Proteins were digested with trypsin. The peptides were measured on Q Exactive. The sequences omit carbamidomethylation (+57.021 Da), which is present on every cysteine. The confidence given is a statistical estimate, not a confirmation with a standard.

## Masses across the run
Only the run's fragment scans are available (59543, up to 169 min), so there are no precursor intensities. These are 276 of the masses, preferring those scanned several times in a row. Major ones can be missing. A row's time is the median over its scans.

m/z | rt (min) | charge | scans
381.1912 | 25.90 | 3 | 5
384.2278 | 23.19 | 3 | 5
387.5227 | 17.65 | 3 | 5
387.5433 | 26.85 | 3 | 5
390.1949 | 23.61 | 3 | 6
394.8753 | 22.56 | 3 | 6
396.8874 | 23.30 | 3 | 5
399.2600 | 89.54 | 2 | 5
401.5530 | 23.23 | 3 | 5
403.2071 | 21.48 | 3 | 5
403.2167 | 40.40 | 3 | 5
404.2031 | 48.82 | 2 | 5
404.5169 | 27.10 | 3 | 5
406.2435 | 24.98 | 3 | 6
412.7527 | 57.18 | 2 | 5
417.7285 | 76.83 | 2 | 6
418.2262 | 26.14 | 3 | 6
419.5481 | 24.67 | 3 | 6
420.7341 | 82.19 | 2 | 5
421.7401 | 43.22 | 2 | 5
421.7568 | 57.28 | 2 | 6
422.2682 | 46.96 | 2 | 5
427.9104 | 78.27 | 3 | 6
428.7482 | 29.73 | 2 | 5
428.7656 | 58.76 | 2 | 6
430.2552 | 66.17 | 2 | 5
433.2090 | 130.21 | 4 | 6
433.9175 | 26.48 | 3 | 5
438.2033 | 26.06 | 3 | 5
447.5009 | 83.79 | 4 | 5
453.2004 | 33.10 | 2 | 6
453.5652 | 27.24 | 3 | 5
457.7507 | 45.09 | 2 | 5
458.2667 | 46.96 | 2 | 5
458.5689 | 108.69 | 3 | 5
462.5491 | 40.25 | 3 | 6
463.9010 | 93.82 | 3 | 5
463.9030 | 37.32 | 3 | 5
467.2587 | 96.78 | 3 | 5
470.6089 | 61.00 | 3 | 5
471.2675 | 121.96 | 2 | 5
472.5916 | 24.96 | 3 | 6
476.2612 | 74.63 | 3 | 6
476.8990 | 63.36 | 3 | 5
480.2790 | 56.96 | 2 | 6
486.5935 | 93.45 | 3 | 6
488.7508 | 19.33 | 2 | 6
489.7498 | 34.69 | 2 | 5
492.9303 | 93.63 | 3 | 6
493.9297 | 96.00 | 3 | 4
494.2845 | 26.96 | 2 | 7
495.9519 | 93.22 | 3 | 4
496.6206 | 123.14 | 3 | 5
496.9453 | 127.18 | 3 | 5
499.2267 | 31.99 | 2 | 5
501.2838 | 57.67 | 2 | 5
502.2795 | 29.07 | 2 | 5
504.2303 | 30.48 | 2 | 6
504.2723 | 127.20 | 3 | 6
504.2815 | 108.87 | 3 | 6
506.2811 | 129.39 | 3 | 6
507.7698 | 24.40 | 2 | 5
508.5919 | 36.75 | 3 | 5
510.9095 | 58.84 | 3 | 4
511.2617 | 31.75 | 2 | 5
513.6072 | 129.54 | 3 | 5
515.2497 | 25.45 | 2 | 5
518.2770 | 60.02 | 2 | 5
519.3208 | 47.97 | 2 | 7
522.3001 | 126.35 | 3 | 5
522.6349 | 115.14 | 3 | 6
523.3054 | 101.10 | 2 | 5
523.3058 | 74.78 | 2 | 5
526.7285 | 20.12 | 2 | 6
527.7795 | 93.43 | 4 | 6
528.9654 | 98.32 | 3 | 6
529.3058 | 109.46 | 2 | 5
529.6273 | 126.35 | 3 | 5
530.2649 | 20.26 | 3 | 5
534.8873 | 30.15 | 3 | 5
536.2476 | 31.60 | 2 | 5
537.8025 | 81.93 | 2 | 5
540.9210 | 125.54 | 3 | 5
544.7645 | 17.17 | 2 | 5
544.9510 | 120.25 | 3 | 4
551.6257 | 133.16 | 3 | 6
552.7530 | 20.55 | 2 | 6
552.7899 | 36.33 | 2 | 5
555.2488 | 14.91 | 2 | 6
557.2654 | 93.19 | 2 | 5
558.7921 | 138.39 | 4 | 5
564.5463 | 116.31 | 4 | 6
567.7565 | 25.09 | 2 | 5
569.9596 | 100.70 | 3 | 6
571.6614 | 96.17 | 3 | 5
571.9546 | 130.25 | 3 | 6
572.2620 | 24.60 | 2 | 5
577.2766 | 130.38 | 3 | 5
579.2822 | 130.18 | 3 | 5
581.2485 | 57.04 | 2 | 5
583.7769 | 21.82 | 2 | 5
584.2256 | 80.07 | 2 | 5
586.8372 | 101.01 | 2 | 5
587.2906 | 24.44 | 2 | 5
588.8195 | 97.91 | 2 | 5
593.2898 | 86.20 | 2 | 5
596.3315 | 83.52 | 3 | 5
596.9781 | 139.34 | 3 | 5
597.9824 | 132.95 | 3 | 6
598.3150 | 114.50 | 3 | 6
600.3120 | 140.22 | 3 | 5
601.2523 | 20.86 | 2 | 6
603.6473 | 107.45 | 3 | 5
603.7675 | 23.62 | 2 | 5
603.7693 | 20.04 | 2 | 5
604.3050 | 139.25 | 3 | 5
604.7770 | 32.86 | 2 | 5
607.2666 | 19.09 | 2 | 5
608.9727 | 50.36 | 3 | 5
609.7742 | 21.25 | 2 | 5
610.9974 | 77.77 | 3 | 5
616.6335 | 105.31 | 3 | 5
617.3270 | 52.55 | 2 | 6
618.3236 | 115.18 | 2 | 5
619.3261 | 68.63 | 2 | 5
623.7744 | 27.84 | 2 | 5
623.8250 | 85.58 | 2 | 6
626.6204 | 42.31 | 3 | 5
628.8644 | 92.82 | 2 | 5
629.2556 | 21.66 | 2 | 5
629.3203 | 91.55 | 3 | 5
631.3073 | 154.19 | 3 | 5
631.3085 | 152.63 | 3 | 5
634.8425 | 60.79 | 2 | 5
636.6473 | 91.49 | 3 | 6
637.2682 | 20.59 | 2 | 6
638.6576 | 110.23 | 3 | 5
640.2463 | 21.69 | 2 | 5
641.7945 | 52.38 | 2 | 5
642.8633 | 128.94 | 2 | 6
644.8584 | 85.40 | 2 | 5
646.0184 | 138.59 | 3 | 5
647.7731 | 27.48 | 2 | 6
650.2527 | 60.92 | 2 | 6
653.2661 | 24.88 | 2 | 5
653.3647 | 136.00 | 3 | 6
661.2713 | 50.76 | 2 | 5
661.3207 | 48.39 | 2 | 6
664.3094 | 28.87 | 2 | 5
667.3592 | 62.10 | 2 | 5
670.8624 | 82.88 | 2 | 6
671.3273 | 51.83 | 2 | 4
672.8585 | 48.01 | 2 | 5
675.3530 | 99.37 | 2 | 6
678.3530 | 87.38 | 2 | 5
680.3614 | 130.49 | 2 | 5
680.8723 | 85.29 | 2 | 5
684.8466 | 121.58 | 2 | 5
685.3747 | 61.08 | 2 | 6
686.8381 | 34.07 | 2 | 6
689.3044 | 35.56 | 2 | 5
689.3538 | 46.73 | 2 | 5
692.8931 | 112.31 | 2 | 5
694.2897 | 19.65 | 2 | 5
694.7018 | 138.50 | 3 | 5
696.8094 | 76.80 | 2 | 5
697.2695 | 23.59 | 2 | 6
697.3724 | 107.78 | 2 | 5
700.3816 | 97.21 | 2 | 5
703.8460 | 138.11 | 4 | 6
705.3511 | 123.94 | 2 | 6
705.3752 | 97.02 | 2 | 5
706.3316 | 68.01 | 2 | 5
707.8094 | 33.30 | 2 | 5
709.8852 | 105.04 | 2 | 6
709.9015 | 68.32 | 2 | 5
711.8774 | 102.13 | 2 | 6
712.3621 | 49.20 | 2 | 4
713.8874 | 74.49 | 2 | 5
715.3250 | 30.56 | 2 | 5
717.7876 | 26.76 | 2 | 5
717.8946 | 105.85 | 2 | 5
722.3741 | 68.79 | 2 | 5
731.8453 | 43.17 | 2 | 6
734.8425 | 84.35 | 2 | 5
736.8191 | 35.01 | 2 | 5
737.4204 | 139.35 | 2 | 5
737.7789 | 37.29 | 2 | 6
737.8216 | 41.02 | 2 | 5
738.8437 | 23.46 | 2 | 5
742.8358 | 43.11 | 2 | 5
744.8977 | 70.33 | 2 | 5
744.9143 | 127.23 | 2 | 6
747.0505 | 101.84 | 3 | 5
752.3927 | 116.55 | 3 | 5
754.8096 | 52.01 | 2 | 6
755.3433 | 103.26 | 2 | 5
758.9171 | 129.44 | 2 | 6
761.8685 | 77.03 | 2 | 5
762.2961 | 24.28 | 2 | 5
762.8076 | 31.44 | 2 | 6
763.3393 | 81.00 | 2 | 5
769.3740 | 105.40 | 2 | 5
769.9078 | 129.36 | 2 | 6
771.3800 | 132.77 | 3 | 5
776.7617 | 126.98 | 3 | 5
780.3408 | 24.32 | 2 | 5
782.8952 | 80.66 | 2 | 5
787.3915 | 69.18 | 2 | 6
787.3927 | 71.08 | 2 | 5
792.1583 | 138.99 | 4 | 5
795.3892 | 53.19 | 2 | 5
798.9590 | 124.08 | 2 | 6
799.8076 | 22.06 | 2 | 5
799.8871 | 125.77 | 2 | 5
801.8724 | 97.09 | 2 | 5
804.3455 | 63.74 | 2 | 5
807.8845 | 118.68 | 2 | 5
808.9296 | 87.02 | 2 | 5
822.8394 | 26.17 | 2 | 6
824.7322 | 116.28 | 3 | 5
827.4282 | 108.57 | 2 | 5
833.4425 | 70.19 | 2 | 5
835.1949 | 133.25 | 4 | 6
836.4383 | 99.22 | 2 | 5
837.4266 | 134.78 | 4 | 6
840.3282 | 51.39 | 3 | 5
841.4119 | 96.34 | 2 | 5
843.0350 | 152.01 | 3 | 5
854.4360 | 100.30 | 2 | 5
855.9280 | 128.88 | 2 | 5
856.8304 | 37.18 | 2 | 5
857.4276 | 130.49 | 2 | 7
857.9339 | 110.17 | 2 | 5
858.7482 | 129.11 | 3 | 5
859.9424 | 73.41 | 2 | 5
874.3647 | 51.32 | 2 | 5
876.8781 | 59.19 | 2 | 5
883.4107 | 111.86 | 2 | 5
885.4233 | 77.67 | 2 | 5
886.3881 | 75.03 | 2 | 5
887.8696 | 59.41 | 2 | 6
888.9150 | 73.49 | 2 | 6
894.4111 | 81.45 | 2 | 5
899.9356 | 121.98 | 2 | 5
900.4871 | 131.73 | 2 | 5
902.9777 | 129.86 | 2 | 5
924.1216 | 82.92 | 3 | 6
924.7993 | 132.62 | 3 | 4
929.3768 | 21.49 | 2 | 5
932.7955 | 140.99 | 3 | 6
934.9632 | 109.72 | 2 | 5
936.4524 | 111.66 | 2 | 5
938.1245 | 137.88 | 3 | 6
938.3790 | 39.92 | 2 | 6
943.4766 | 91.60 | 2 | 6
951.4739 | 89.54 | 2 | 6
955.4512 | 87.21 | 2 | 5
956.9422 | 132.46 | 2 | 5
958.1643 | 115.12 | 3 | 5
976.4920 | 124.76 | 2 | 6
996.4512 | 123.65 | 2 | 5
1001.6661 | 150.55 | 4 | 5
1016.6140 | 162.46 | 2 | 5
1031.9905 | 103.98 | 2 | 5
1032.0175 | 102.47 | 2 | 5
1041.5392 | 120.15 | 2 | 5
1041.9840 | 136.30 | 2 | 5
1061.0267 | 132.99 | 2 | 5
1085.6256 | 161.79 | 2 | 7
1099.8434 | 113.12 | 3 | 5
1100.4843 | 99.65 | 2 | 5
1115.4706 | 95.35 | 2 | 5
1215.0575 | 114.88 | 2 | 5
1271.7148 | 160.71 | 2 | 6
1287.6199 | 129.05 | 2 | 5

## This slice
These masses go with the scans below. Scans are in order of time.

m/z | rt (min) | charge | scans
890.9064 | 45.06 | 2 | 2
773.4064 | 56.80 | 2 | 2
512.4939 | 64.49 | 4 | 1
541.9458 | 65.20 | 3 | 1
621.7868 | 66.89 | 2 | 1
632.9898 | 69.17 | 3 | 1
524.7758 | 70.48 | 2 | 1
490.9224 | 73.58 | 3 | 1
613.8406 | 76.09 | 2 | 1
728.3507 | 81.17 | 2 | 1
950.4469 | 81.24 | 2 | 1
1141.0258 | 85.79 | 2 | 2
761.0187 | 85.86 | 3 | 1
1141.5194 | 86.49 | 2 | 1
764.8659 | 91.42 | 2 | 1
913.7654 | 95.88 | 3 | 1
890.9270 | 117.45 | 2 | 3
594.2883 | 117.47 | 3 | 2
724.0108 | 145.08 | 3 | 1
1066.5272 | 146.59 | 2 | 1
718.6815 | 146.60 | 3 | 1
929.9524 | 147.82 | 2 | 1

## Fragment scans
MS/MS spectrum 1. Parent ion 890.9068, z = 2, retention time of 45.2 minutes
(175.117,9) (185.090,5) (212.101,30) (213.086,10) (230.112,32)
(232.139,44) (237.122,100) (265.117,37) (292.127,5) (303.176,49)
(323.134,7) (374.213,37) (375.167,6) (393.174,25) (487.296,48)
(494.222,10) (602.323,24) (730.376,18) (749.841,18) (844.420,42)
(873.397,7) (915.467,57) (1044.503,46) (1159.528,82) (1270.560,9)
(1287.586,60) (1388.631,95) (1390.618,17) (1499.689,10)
Peptide call: TYQTQDEANQDLAAGR (99%)
Explained peaks: 237.122 a2; 1388.631 y13; 1159.528 y11; 1287.586 y12; 915.467 y9; 303.176 y3; 487.296 y5; 1044.503 y10; 232.139 y2; 844.420 y8; 265.117 b2; 374.213 y4; 230.112 int(QT); 212.101 int(QT-H2O); 393.174 b3; 602.323 y6; 730.376 y7; 749.841 y14-H2O++; 494.222 b4; 175.117 y1; 1270.560 y12-NH3; 375.167 b3-H2O; 292.127 int(YQ)

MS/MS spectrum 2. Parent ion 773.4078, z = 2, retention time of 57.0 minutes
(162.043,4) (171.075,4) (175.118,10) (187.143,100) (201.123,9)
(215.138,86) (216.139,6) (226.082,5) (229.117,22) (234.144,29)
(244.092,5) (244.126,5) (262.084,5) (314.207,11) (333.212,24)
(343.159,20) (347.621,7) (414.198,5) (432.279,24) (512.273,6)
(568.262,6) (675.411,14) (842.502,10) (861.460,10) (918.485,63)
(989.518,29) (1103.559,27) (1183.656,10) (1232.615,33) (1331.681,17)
Peptide call: TIVENAGGEGSVVVSK (99%)
Explained peaks: 187.143 a2; 215.138 b2; 918.485 y10; 1232.615 y13; 989.518 y11; 234.144 y2; 1103.559 y12; 333.212 y3; 432.279 y4; 229.117 int(VE); 343.159 int(VEN); 1331.681 y14; 675.411 y7; 314.207 b3; 861.460 y9; 201.123 int(VE-CO); 216.139 y2-H2O; 414.198 int(VENA); 244.092 int(EN); 226.082 int(EN-H2O); 244.126 int(GSV)

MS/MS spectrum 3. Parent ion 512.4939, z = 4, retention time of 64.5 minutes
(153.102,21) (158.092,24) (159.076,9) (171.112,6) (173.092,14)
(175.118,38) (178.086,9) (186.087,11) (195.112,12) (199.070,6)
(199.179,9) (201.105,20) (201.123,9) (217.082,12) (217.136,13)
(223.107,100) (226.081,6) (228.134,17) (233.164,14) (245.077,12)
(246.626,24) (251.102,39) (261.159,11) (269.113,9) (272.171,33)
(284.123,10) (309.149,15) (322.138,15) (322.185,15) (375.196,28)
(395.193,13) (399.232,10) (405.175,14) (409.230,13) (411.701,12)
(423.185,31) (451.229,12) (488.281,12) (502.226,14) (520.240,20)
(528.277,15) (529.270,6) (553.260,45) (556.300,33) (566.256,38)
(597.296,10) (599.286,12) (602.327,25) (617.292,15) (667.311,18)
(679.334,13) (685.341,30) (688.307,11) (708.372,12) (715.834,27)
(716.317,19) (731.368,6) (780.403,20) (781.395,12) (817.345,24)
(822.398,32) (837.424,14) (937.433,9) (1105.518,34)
Peptide call: SYATPPPPMPADHEFHPR (99%)
Explained peaks: 223.107 a2; 553.260 y9++; 251.102 b2; 175.118 y1; 1105.518 y9; 272.171 y2; 556.300 y4; 822.398 y6; 423.185 b4; 685.341 y5; 715.834 y12++; 158.092 y1-NH3; 520.240 b5; 667.311 y11++; 322.138 b3; 617.292 b6; 502.226 b5-H2O; 173.092 int(AT); 405.175 b4-H2O; 395.193 a4; 409.230 y3; 599.286 b6-H2O; 195.112 int(PP); 411.701 y6++; 284.123 int(PAD); 937.433 y7

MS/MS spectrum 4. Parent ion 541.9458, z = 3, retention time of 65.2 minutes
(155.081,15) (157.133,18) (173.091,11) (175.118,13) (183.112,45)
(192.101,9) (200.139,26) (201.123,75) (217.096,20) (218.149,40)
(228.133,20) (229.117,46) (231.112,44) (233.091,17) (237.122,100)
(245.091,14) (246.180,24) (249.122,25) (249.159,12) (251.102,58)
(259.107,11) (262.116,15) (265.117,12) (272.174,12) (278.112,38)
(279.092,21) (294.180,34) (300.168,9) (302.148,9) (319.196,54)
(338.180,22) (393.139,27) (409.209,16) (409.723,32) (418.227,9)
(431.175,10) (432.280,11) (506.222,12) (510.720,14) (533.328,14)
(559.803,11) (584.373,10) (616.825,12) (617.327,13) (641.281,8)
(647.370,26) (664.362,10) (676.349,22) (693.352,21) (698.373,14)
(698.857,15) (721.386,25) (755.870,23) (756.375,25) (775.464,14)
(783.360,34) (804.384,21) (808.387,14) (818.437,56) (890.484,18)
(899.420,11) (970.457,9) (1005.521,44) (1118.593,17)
Peptide call: LDYNIDDKNTITAK (99%)
Explained peaks: 201.123 a2; 319.196 y3; 229.117 b2; 1005.521 y9; 218.149 y2; 393.139 int(DYN); 200.139 y2-H2O; 647.370 y6; 756.375 y13++ iso1; 755.870 y13++; 890.484 y8; 1118.593 y10; 533.328 y5; 775.464 y7; 617.327 y11++ iso1; 616.825 y11++; 506.222 b4; 432.280 y4; 559.803 y10++

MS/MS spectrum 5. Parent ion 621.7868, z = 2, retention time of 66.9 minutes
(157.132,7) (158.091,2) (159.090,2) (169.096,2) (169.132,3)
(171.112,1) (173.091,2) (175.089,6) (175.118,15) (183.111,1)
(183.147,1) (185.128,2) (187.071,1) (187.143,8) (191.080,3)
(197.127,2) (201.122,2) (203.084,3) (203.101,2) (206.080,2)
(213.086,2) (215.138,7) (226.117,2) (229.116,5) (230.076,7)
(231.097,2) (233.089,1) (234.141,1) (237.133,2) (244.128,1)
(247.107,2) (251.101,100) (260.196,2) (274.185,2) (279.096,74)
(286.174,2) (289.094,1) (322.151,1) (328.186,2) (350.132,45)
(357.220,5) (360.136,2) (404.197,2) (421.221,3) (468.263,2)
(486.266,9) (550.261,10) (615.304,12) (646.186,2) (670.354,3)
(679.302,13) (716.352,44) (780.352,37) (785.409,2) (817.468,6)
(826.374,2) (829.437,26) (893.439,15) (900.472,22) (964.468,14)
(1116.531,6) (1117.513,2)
Peptide call: DYALTEEVM[Oxidation]R (99%)
Explained peaks: 251.101 a2; 279.096 b2; 350.132 b3; 716.352 y6-CH4SO; 780.352 y6; 829.437 y7-CH4SO; 900.472 y8-CH4SO; 893.439 y7; 175.118 y1; 964.468 y8; 679.302 y5; 615.304 y5-CH4SO; 550.261 y4; 486.266 y4-CH4SO; 187.143 int(LT-CO); 215.138 int(LT); 157.132 int(AL-CO); 357.220 y3-CH4SO; 229.116 int(EV); 421.221 y3; 247.107 int(VM[Oxidation]); 201.122 int(EV-CO); 197.127 int(LT-H2O); 360.136 int(TEE); 286.174 int(ALT); 231.097 int(TE); 185.128 int(AL); 404.197 y3-NH3; 203.101 int(TE-CO); 158.091 y1-NH3; 213.086 int(TE-H2O); 322.151 y2

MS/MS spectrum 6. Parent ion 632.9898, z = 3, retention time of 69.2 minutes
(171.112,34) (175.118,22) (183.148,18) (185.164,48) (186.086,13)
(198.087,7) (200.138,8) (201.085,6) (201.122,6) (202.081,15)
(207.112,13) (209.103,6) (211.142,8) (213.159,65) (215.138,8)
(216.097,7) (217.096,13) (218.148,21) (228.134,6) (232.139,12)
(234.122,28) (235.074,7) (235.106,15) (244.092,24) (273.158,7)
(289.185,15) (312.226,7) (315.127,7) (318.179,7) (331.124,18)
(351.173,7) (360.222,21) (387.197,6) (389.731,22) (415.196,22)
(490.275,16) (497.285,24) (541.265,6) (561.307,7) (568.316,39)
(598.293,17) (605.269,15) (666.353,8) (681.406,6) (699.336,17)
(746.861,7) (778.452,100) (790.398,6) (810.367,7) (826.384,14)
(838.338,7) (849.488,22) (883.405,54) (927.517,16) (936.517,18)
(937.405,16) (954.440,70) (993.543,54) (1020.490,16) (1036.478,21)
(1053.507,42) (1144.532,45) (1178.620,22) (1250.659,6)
Peptide call: GLFSNEAGQGSAPIAHAAAK (99%)
Explained peaks: 778.452 y8; 993.543 y11; 568.316 y6; 171.112 b2; 497.285 y5; 389.731 y8++; 849.488 y9; 1178.620 y13; 360.222 y4; 218.148 y2; 331.124 int(SNE); 936.517 y10; 490.275 int(PIAHA); 289.185 y3; 200.138 y2-H2O; 351.173 int(AHAA); 561.307 y12++; 318.179 b3; 198.087 int(GSA-H2O); 216.097 int(GSA); 315.127 int(NEA); 681.406 y7; 387.197 b4-H2O; 790.398 y17++; 201.122 y2-NH3

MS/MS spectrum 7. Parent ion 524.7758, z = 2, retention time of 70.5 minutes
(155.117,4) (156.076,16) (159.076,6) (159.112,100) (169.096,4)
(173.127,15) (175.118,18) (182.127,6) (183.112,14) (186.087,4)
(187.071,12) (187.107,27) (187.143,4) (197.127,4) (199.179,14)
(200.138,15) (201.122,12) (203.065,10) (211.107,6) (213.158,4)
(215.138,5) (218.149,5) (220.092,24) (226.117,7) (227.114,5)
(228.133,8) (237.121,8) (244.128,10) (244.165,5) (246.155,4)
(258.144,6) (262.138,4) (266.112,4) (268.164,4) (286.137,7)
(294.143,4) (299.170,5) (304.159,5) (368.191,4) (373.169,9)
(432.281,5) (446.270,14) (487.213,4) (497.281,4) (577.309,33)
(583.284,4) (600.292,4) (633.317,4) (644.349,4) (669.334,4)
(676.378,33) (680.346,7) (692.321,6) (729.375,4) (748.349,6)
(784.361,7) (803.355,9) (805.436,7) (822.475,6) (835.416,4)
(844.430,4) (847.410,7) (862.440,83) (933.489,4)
Peptide call: SVGEVMSIAR (99%)
Explained peaks: 159.112 a2; 862.440 y8; 577.309 y5; 676.378 y6; 187.107 b2; 175.118 y1; 173.127 int(SI-CO); 446.270 y4; 183.112 int(SI-H2O); 201.122 int(SI); 187.071 int(GE); 244.128 b3; 373.169 b4; 226.117 b3-H2O; 286.137 int(VGE); 159.076 int(GE-CO); 246.155 y2; 169.096 b2-H2O; 844.430 y8-H2O

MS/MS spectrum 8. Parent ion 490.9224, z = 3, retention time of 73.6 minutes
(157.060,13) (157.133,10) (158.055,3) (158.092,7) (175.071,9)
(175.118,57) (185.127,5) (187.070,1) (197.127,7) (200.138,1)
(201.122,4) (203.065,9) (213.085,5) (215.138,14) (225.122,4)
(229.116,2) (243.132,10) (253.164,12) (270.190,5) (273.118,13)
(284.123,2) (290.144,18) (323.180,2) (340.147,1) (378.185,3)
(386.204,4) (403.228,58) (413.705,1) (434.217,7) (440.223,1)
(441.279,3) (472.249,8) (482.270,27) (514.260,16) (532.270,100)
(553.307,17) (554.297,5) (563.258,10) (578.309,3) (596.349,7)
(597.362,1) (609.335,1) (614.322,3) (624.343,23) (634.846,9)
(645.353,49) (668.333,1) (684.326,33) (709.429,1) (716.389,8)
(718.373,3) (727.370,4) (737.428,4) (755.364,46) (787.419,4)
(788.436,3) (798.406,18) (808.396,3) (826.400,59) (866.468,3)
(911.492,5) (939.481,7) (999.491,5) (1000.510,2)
Peptide call: SN[Deamidated]IRPDAALELDR (95%)
Explained peaks: 532.270 y4; 826.400 b8; 403.228 y3; 175.118 y1; 645.353 y5; 755.364 b7; 684.326 b6; 482.270 int(N[Deamidated]IRP); 290.144 y2; 798.406 a8; 514.260 y4-H2O; 215.138 int(LE-CO); 273.118 y2-NH3; 157.133 int(AL-CO); 243.132 int(LE); 634.846 y11++; 203.065 b2; 175.071 a2; 472.249 b4; 716.389 y6; 939.481 b9; 158.092 y1-NH3; 911.492 a9; 185.127 int(AL); 270.190 int(IR); 213.085 int(PD); 386.204 y3-NH3; 787.419 y7; 201.122 int(N[Deamidated]I-CO); 225.122 int(LE-H2O); 727.370 a7; 808.396 b8-H2O; 378.185 b7++; 578.309 y10++; 323.180 y5++; 284.123 int(PDA); 229.116 int(N[Deamidated]I); 413.705 b8++; 187.070 int(DA); 440.223 int(RPDA)

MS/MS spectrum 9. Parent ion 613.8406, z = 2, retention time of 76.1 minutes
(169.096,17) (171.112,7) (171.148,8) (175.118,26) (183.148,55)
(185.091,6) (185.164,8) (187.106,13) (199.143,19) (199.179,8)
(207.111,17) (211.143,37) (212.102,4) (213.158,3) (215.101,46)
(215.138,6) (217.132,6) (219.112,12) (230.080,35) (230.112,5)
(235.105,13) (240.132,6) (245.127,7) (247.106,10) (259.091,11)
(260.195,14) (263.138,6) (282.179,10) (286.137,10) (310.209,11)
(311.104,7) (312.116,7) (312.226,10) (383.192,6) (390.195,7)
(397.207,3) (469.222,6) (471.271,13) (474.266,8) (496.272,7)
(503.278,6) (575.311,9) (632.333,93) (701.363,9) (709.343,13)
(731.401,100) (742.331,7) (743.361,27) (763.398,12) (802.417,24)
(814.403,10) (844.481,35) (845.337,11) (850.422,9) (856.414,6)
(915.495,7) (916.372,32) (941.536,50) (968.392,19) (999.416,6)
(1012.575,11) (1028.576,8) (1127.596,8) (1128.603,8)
Peptide call: VDAPIVGTGLER (99%)
Explained peaks: 731.401 y7; 632.333 y6; 183.148 int(PI-CO); 941.536 y9; 215.101 b2; 211.143 int(PI); 844.481 y8; 175.118 y1; 169.096 int(AP); 187.106 a2; 471.271 y9++; 310.209 int(PIV); 1012.575 y10; 286.137 b3; 282.179 int(API); 575.311 y5; 474.266 y4; 1128.603 y11 iso1; 1127.596 y11; 185.164 int(IV-CO); 496.272 b5; 171.112 int(GL); 383.192 b4; 213.158 int(IV); 397.207 int(DAPI)

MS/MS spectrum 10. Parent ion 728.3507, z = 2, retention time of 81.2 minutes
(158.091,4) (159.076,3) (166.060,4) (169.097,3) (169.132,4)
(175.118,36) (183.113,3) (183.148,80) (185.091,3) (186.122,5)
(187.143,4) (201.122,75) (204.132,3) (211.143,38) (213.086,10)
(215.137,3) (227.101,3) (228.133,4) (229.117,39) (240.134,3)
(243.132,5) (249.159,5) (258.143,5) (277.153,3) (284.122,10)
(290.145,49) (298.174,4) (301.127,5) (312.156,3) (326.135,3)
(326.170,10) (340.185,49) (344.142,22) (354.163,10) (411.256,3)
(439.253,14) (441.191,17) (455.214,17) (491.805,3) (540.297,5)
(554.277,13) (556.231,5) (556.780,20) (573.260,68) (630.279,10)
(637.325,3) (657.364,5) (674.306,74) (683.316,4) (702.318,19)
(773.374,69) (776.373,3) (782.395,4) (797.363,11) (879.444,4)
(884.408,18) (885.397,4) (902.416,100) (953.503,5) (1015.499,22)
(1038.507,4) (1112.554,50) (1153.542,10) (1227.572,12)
Peptide call: DLDPIEVTPADDR (99%)
Explained peaks: 902.416 y8; 183.148 int(PI-CO); 201.122 a2; 674.306 y6; 773.374 y7; 573.260 y5; 1112.554 y10; 290.145 y2; 340.185 int(PIE); 229.117 b2; 211.143 int(PI); 175.118 y1; 344.142 b3; 1015.499 y9; 556.780 y10++; 884.408 y8-H2O; 441.191 b4; 455.214 int(DPIE); 439.253 int(LDPI); 554.277 b5; 1227.572 y11; 213.086 int(DP); 284.122 int(PAD); 326.170 int(LDP); 556.231 y5-NH3; 243.132 int(IE); 540.297 int(PIEVT); 782.395 b7; 158.091 y1-NH3; 885.397 y8-NH3; 298.174 int(VTP); 683.316 b6; 215.137 int(IE-CO); 185.091 int(DP-CO); 169.097 int(PA); 326.135 b3-H2O

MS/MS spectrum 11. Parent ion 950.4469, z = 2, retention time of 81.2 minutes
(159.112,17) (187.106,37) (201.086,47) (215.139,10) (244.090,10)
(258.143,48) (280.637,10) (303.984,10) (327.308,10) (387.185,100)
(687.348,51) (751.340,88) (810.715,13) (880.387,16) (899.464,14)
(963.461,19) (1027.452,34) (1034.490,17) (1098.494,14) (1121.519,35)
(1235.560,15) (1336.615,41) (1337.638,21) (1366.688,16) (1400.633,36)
Peptide call: SVAEITNSAFEPASM[Oxidation]MAK (45%); alternatively SVAEITNSAFEPASMM[Oxidation]AK (45%)
These differ only in where the modification sits.
Explained peaks (best match): 387.185 b4; 751.340 y7; 687.348 y7-CH4SO; 258.143 b3; 201.086 int(AE); 1336.615 y13-CH4SO; 187.106 b2; 1121.519 y11-CH4SO; 1027.452 y9; 963.461 y9-CH4SO; 159.112 a2; 1034.490 y10-CH4SO; 880.387 y8; 1235.560 y12-CH4SO; 1098.494 y10; 215.139 int(IT)

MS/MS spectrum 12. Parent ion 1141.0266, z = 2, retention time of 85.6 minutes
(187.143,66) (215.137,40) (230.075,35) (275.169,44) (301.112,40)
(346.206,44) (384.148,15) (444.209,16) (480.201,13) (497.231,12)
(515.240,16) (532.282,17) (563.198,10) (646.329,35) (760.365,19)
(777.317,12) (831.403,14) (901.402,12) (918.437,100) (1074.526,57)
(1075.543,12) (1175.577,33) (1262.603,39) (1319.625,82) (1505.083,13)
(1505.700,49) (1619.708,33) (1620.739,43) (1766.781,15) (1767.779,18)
Peptide call: TLNDAFDGQGSTGVSANGGWAGAK (99%)
Explained peaks: 918.437 y10; 1319.625 y15; 187.143 a2; 1074.526 y12; 346.206 y4; 275.169 y3; 215.137 b2; 301.112 int(NDA); 1262.603 y14; 230.075 int(ND); 646.329 y7; 1175.577 y13; 1619.708 y18; 760.365 y8; 1767.779 y19 iso1; 532.282 y5; 444.209 b4; 515.240 b5; 1766.781 y19; 831.403 y9; 901.402 y10-NH3; 497.231 b5-H2O

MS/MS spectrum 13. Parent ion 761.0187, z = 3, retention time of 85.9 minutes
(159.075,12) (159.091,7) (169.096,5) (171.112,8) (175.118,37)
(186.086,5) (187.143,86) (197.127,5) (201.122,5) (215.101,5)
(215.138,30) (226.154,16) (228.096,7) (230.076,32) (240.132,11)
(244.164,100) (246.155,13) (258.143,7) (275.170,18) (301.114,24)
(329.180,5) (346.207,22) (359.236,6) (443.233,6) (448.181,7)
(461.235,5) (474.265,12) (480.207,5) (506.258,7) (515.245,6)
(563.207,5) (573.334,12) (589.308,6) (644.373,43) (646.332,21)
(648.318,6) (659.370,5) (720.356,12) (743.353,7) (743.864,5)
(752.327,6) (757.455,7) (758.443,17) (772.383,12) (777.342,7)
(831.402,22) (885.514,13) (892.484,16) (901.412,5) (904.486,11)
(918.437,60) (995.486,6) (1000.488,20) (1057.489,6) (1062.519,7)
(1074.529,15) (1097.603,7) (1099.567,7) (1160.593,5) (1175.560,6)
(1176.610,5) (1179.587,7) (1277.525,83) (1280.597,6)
Same neutral mass as scan 12, in a different charge state and at about the same time. Recurring here: scan 12's b5, y3, y4, y7, y9, y10, y12 and y13.
Peptide call: TLNDAFDGQGSTGVSANGGWAGAK (99%)
Explained peaks: 187.143 a2; 918.437 y10; 215.138 b2; 301.114 int(NDA); 831.402 y9; 346.207 y4; 646.332 y7; 1000.488 y11-NH3; 275.170 y3; 1074.529 y12; 258.143 y3-NH3; 448.181 int(NDAF); 159.091 immonium W; 777.342 b7; 743.353 y8-NH3; 515.245 b5; 1175.560 y13; 1057.489 y12-NH3; 589.308 y6; 743.864 y17-H2O++; 201.122 y2-NH3; 329.180 b3; 197.127 b2-H2O; 901.412 y10-NH3

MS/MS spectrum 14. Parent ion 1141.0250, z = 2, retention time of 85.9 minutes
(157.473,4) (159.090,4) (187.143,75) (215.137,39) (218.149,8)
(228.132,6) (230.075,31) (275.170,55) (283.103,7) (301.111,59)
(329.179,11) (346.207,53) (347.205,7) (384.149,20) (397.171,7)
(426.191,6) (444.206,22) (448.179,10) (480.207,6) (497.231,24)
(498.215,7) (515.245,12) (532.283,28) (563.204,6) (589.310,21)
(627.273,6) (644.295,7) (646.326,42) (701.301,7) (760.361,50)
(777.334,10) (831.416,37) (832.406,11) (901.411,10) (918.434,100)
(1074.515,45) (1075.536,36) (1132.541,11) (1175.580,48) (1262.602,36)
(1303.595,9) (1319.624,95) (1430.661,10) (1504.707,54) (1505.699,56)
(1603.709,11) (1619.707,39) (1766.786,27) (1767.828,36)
The same neutral mass as scan 13, at another charge and at about the same time. Recurring here: scan 13's y3, y4, y6, y7, y9, y10, y12 and y13.
Peptide call: TLNDAFDGQGSTGVSANGGWAGAK (99%)
Explained peaks: 918.434 y10; 1319.624 y15; 187.143 a2; 301.111 int(NDA); 1505.699 y17 iso1; 275.170 y3; 1504.707 y17; 346.207 y4; 760.361 y8; 1175.580 y13; 1074.515 y12; 646.326 y7; 1619.707 y18; 215.137 b2; 831.416 y9; 1262.602 y14; 230.075 int(ND); 532.283 y5; 1766.786 y19; 497.231 b5-H2O; 444.206 b4; 589.310 y6; 515.245 b5; 329.179 b3; 448.179 int(NDAF); 777.334 b7; 1430.661 y16-NH3; 901.411 y10-NH3; 218.149 y2; 498.215 b5-NH3; 644.295 b6-H2O; 426.191 b4-H2O; 228.132 int(LN); 159.090 immonium W

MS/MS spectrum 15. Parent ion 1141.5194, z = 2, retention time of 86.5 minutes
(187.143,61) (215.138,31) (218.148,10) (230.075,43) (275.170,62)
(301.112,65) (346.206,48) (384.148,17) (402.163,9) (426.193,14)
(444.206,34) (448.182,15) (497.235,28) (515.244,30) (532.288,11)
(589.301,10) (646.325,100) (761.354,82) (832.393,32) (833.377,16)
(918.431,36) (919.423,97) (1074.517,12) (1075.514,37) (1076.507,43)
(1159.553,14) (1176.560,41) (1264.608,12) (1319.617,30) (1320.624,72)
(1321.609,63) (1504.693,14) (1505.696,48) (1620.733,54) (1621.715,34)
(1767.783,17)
Compared with scan 12, this peptide measures about 0.99 Da heavier. Shared peaks include scan 12's b2, b4, b5, y3, y4, y5 and y7. Moved by the same mass: scan 12's y8 to 761.354, y9 to 832.393, y10 to 919.423, y12 to 1075.514, y13 to 1176.560.
Peptide call: TLNDAFDGQGSTGVSAN[Deamidated]GGWAGAK (99%)
Explained peaks: 646.325 y7; 919.423 y10; 761.354 y8; 1320.624 y15; 301.112 int(NDA); 275.170 y3; 187.143 a2; 1620.733 y18; 1505.696 y17; 346.206 y4; 230.075 int(ND); 1176.560 y13; 1075.514 y12; 444.206 b4; 832.393 y9; 215.138 b2; 515.244 b5; 497.235 b5-H2O; 1767.783 y19; 448.182 int(NDAF); 426.193 b4-H2O; 532.288 y5; 589.301 y6; 218.148 y2

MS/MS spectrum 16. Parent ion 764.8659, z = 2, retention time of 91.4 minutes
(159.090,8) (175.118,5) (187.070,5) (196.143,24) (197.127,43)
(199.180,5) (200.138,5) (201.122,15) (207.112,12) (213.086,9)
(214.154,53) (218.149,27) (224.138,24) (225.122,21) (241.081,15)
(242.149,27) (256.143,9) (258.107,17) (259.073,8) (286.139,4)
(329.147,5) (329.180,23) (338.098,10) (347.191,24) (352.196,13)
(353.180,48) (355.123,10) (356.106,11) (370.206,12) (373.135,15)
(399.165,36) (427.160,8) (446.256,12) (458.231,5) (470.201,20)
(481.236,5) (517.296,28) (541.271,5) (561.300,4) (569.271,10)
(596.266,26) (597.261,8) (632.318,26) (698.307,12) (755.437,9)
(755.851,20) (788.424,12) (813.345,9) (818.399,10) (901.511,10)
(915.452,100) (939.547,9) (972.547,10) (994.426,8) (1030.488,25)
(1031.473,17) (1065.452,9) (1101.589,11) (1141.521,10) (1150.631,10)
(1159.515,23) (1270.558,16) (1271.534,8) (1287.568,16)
Peptide call: QLQEDPWDAVEAK (99%)
Explained peaks: 915.452 y8; 214.154 a2; 353.180 b3-NH3; 399.165 int(DPW); 517.296 y5; 242.149 b2; 218.149 y2; 632.318 y6; 596.266 b5-H2O; 1030.488 y9; 224.138 b2-H2O; 347.191 y3; 329.180 y3-H2O; 1159.515 y10; 225.122 b2-NH3; 470.201 int(PWDA); 755.851 prec-H2O++; 258.107 int(QE); 1270.558 y11-NH3; 1287.568 y11; 373.135 int(QED); 201.122 y2-NH3; 352.196 b3-H2O; 698.307 int(PWDAVE); 446.256 y4; 370.206 b3; 355.123 int(QED-H2O); 818.399 y7; 569.271 int(PWDAV); 1065.452 b9-H2O; 213.086 int(DP); 159.090 immonium W; 994.426 b8-H2O; 200.138 y2-H2O; 458.231 y8++; 187.070 int(DA); 481.236 b4-H2O; 286.139 int(DAV)

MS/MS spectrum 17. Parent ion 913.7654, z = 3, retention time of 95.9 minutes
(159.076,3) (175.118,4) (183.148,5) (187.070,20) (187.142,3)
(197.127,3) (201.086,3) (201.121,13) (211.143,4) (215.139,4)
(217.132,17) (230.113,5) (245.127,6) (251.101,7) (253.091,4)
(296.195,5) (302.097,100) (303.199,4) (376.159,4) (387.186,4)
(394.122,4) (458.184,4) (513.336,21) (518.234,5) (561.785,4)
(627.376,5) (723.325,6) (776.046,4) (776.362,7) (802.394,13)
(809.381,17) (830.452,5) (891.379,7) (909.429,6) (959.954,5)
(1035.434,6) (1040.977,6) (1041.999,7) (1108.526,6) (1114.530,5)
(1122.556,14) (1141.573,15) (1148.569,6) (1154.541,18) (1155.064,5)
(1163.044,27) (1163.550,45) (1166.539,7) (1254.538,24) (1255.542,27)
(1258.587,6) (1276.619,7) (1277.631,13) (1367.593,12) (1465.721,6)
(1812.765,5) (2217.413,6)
Peptide call: ADDLPFYTVDHANGTPCTHNPLGVK (90%)
Explained peaks: 302.097 b3; 1163.550 y21++ iso1; 1163.044 y21++; 513.336 y5; 187.070 b2; 1154.541 y21-NH3++; 1122.556 y10; 723.325 int(PFYTVD); 1040.977 y19++; 1465.721 y14; 627.376 y6; 1114.530 y20++; 561.785 y10++; 303.199 y3; 159.076 a2

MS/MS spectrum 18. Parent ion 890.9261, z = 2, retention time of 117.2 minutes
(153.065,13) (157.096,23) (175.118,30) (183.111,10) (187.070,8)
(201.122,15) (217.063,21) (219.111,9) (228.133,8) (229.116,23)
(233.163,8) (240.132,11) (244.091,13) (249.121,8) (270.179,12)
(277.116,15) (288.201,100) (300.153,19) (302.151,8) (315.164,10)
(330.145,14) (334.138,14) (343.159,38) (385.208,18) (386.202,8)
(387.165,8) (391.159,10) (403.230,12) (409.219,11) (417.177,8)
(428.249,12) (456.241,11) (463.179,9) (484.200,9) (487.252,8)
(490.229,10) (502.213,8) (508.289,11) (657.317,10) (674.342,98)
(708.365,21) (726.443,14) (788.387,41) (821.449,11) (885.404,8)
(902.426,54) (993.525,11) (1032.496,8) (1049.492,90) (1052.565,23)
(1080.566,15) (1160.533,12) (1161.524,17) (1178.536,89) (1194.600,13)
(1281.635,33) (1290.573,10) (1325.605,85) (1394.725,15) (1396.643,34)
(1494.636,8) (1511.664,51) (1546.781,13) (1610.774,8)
Peptide call: GVIDAFEFNNPSSDLR (99%)
Explained peaks: 288.201 y2; 674.342 y6; 1049.492 y9; 1178.536 y10; 1325.605 y11; 902.426 y8; 1511.664 y13; 788.387 y7; 1396.643 y12; 175.118 y1; 157.096 b2; 229.116 int(ID); 300.153 int(IDA); 385.208 b4; 277.116 int(FE); 201.122 int(ID-CO); 334.138 int(DAF); 428.249 a5; 1160.533 y10-H2O; 270.179 b3; 403.230 y3; 456.241 b5; 391.159 int(EFN); 657.317 y6-NH3; 463.179 int(DAFE); 219.111 int(AF); 1494.636 y13-NH3; 249.121 int(FE-CO); 885.404 y8-NH3; 386.202 y3-NH3; 187.070 int(DA)

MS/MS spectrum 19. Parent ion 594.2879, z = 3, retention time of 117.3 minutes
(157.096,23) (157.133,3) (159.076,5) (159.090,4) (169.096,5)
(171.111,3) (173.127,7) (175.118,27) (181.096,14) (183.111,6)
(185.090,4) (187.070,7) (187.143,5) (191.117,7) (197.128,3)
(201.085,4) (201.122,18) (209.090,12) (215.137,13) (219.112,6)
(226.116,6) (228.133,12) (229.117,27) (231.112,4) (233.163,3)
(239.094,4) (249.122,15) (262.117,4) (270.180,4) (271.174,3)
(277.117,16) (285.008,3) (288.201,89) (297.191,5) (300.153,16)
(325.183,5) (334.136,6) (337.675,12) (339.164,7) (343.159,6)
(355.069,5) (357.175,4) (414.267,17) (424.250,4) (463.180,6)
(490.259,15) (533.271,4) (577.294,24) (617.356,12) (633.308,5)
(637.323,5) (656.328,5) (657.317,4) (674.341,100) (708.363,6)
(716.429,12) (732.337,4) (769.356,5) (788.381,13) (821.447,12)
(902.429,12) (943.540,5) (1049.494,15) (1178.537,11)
Same neutral mass as scan 18, in a different charge state and at about the same time. Recurring here: scan 18's b3, y1, y2, y6, y7, y8, y9 and y10.
Peptide call: GVIDAFEFNNPSSDLR (99%)
Explained peaks: 674.341 y6; 288.201 y2; 175.118 y1; 229.117 int(ID); 577.294 y5; 157.096 b2; 201.122 int(ID-CO); 277.117 int(FE); 300.153 int(IDA); 249.122 int(FE-CO); 1049.494 y9; 490.259 y4; 788.381 y7; 902.429 y8; 337.675 y6++; 1178.537 y10; 191.117 int(AF-CO); 187.070 int(DA); 463.180 int(DAFE); 334.136 int(DAF); 219.112 int(AF); 159.076 int(DA-CO); 656.328 y6-H2O; 185.090 int(PS); 657.317 y6-NH3; 262.117 int(FN); 270.180 b3; 271.174 y2-NH3

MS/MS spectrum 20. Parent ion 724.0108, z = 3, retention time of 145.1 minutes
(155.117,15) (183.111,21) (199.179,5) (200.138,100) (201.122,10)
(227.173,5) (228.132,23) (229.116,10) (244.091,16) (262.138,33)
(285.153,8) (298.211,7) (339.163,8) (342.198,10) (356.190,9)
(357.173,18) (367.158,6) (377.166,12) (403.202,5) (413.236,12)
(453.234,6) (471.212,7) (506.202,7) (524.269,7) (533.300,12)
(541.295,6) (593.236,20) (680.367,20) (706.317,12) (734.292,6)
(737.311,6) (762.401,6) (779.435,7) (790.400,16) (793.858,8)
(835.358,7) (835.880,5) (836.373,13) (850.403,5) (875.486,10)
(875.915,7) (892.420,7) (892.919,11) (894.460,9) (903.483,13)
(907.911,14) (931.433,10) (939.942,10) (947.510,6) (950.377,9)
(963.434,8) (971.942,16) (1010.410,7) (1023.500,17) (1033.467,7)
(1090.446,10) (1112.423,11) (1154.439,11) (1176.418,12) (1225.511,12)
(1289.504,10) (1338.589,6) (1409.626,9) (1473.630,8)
Peptide call: no peptide assigned

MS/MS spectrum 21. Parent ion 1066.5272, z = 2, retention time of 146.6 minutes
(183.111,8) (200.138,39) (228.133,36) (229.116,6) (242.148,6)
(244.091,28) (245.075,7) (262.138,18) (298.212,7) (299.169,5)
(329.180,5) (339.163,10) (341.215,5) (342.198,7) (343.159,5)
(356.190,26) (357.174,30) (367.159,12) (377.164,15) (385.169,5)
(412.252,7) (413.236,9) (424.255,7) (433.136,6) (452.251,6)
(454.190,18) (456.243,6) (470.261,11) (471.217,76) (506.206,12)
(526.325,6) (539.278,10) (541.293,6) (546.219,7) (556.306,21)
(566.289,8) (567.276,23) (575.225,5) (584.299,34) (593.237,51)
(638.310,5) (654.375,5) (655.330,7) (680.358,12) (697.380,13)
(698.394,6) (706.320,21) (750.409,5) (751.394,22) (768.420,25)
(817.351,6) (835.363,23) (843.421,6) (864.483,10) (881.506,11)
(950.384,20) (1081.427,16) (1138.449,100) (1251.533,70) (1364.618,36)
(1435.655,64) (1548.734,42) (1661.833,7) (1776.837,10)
Peptide call: NLQDIIAILGMDELSEDDK (99%)
Explained peaks: 1138.449 y10; 471.217 b4; 1251.533 y11; 1435.655 y13; 593.237 y5; 1548.734 y14; 200.138 a2; 228.133 b2; 1364.618 y12; 584.299 b5; 357.174 int(LQD); 244.091 int(QD); 356.190 b3; 768.420 b7; 567.276 b5-NH3; 835.363 y7; 751.394 b7-NH3; 706.320 y6; 556.306 a5; 950.384 y8; 454.190 b4-NH3; 262.138 y2; 1081.427 y9; 377.164 y3; 697.380 b6; 506.206 y4; 680.358 b6-NH3; 881.506 b8; 470.261 int(LQDI); 864.483 b8-NH3; 1776.837 y16; 339.163 b3-NH3; 413.236 int(DIIA); 566.289 b5-H2O; 342.198 int(DII); 1661.833 y15; 298.212 int(IIA); 245.075 int(DE); 817.351 y7-H2O; 242.148 int(LQ); 229.116 int(DI); 433.136 int(GMDE); 575.225 y5-H2O; 750.409 b7-H2O

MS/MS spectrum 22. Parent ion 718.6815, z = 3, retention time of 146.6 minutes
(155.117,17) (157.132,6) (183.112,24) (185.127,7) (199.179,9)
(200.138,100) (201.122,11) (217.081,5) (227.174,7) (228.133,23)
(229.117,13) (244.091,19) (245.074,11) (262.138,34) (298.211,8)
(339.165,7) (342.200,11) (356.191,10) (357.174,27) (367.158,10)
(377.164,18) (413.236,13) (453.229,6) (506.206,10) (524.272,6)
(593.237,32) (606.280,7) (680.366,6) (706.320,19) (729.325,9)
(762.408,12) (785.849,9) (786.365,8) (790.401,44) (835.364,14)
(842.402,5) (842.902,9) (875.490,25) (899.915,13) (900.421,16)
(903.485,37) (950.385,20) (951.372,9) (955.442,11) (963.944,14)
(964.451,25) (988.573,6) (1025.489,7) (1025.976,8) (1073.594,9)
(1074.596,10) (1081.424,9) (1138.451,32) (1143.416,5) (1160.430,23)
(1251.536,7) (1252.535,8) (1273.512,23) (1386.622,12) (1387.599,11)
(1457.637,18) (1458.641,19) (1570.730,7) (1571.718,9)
Peptide call: unknown

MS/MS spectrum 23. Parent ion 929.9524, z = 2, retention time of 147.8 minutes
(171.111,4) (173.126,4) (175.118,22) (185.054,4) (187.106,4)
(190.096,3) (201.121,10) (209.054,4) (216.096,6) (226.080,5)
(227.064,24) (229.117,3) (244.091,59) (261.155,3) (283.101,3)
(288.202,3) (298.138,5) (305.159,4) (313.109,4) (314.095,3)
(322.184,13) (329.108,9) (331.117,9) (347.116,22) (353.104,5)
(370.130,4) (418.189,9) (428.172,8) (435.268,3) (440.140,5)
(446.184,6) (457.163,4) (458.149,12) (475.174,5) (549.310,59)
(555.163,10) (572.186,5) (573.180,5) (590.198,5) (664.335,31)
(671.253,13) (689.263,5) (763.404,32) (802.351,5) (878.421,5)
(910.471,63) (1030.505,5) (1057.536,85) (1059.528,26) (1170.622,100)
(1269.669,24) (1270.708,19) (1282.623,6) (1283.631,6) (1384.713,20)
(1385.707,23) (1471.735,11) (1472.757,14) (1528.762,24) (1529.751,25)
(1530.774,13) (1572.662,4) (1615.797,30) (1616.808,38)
Peptide call: DQSGSDVLFFVDNIFR (99%)
Explained peaks: 1170.622 y9; 1057.536 y8; 910.471 y7; 549.310 y4; 244.091 b2; 1616.808 y14 iso1; 763.404 y6; 664.335 y5; 1615.797 y14; 1528.762 y13; 227.064 b2-NH3; 1385.707 y11 iso1; 347.116 int(SGSD); 175.118 y1; 1384.713 y11; 671.253 b7-H2O; 322.184 y2; 458.149 b5-NH3; 1471.735 y12; 216.096 a2; 689.263 b7; 590.198 b6; 226.080 b2-H2O; 573.180 b6-NH3; 802.351 b8; 475.174 b5; 572.186 b6-H2O; 370.130 b4-H2O; 457.163 b5-H2O; 305.159 y2-NH3; 313.109 b3-H2O; 261.155 int(LF); 314.095 b3-NH3; 435.268 y3

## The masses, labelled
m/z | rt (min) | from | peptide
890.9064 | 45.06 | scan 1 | TYQTQDEANQDLAAGR
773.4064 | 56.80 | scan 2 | TIVENAGGEGSVVVSK
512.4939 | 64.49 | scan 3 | SYATPPPPMPADHEFHPR
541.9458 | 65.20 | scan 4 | LDYNIDDKNTITAK
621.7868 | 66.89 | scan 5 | DYALTEEVM[Oxidation]R
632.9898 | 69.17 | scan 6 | GLFSNEAGQGSAPIAHAAAK
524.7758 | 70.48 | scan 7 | SVGEVMSIAR
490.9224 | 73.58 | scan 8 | SN[Deamidated]IRPDAALELDR
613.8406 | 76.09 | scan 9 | VDAPIVGTGLER
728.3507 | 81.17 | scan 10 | DLDPIEVTPADDR
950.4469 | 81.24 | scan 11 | SVAEITNSAFEPASM[Oxidation]MAK (site uncertain)
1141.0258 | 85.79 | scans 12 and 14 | TLNDAFDGQGSTGVSANGGWAGAK
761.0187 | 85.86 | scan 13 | TLNDAFDGQGSTGVSANGGWAGAK
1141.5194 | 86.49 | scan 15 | TLNDAFDGQGSTGVSAN[Deamidated]GGWAGAK
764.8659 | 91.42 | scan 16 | QLQEDPWDAVEAK
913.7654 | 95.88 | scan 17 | ADDLPFYTVDHANGTPCTHNPLGVK
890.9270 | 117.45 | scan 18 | GVIDAFEFNNPSSDLR
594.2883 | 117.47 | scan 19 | GVIDAFEFNNPSSDLR
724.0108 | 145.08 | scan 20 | no label
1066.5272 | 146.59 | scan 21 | NLQDIIAILGMDELSEDDK
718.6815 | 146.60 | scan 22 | no label
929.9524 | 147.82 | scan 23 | DQSGSDVLFFVDNIFR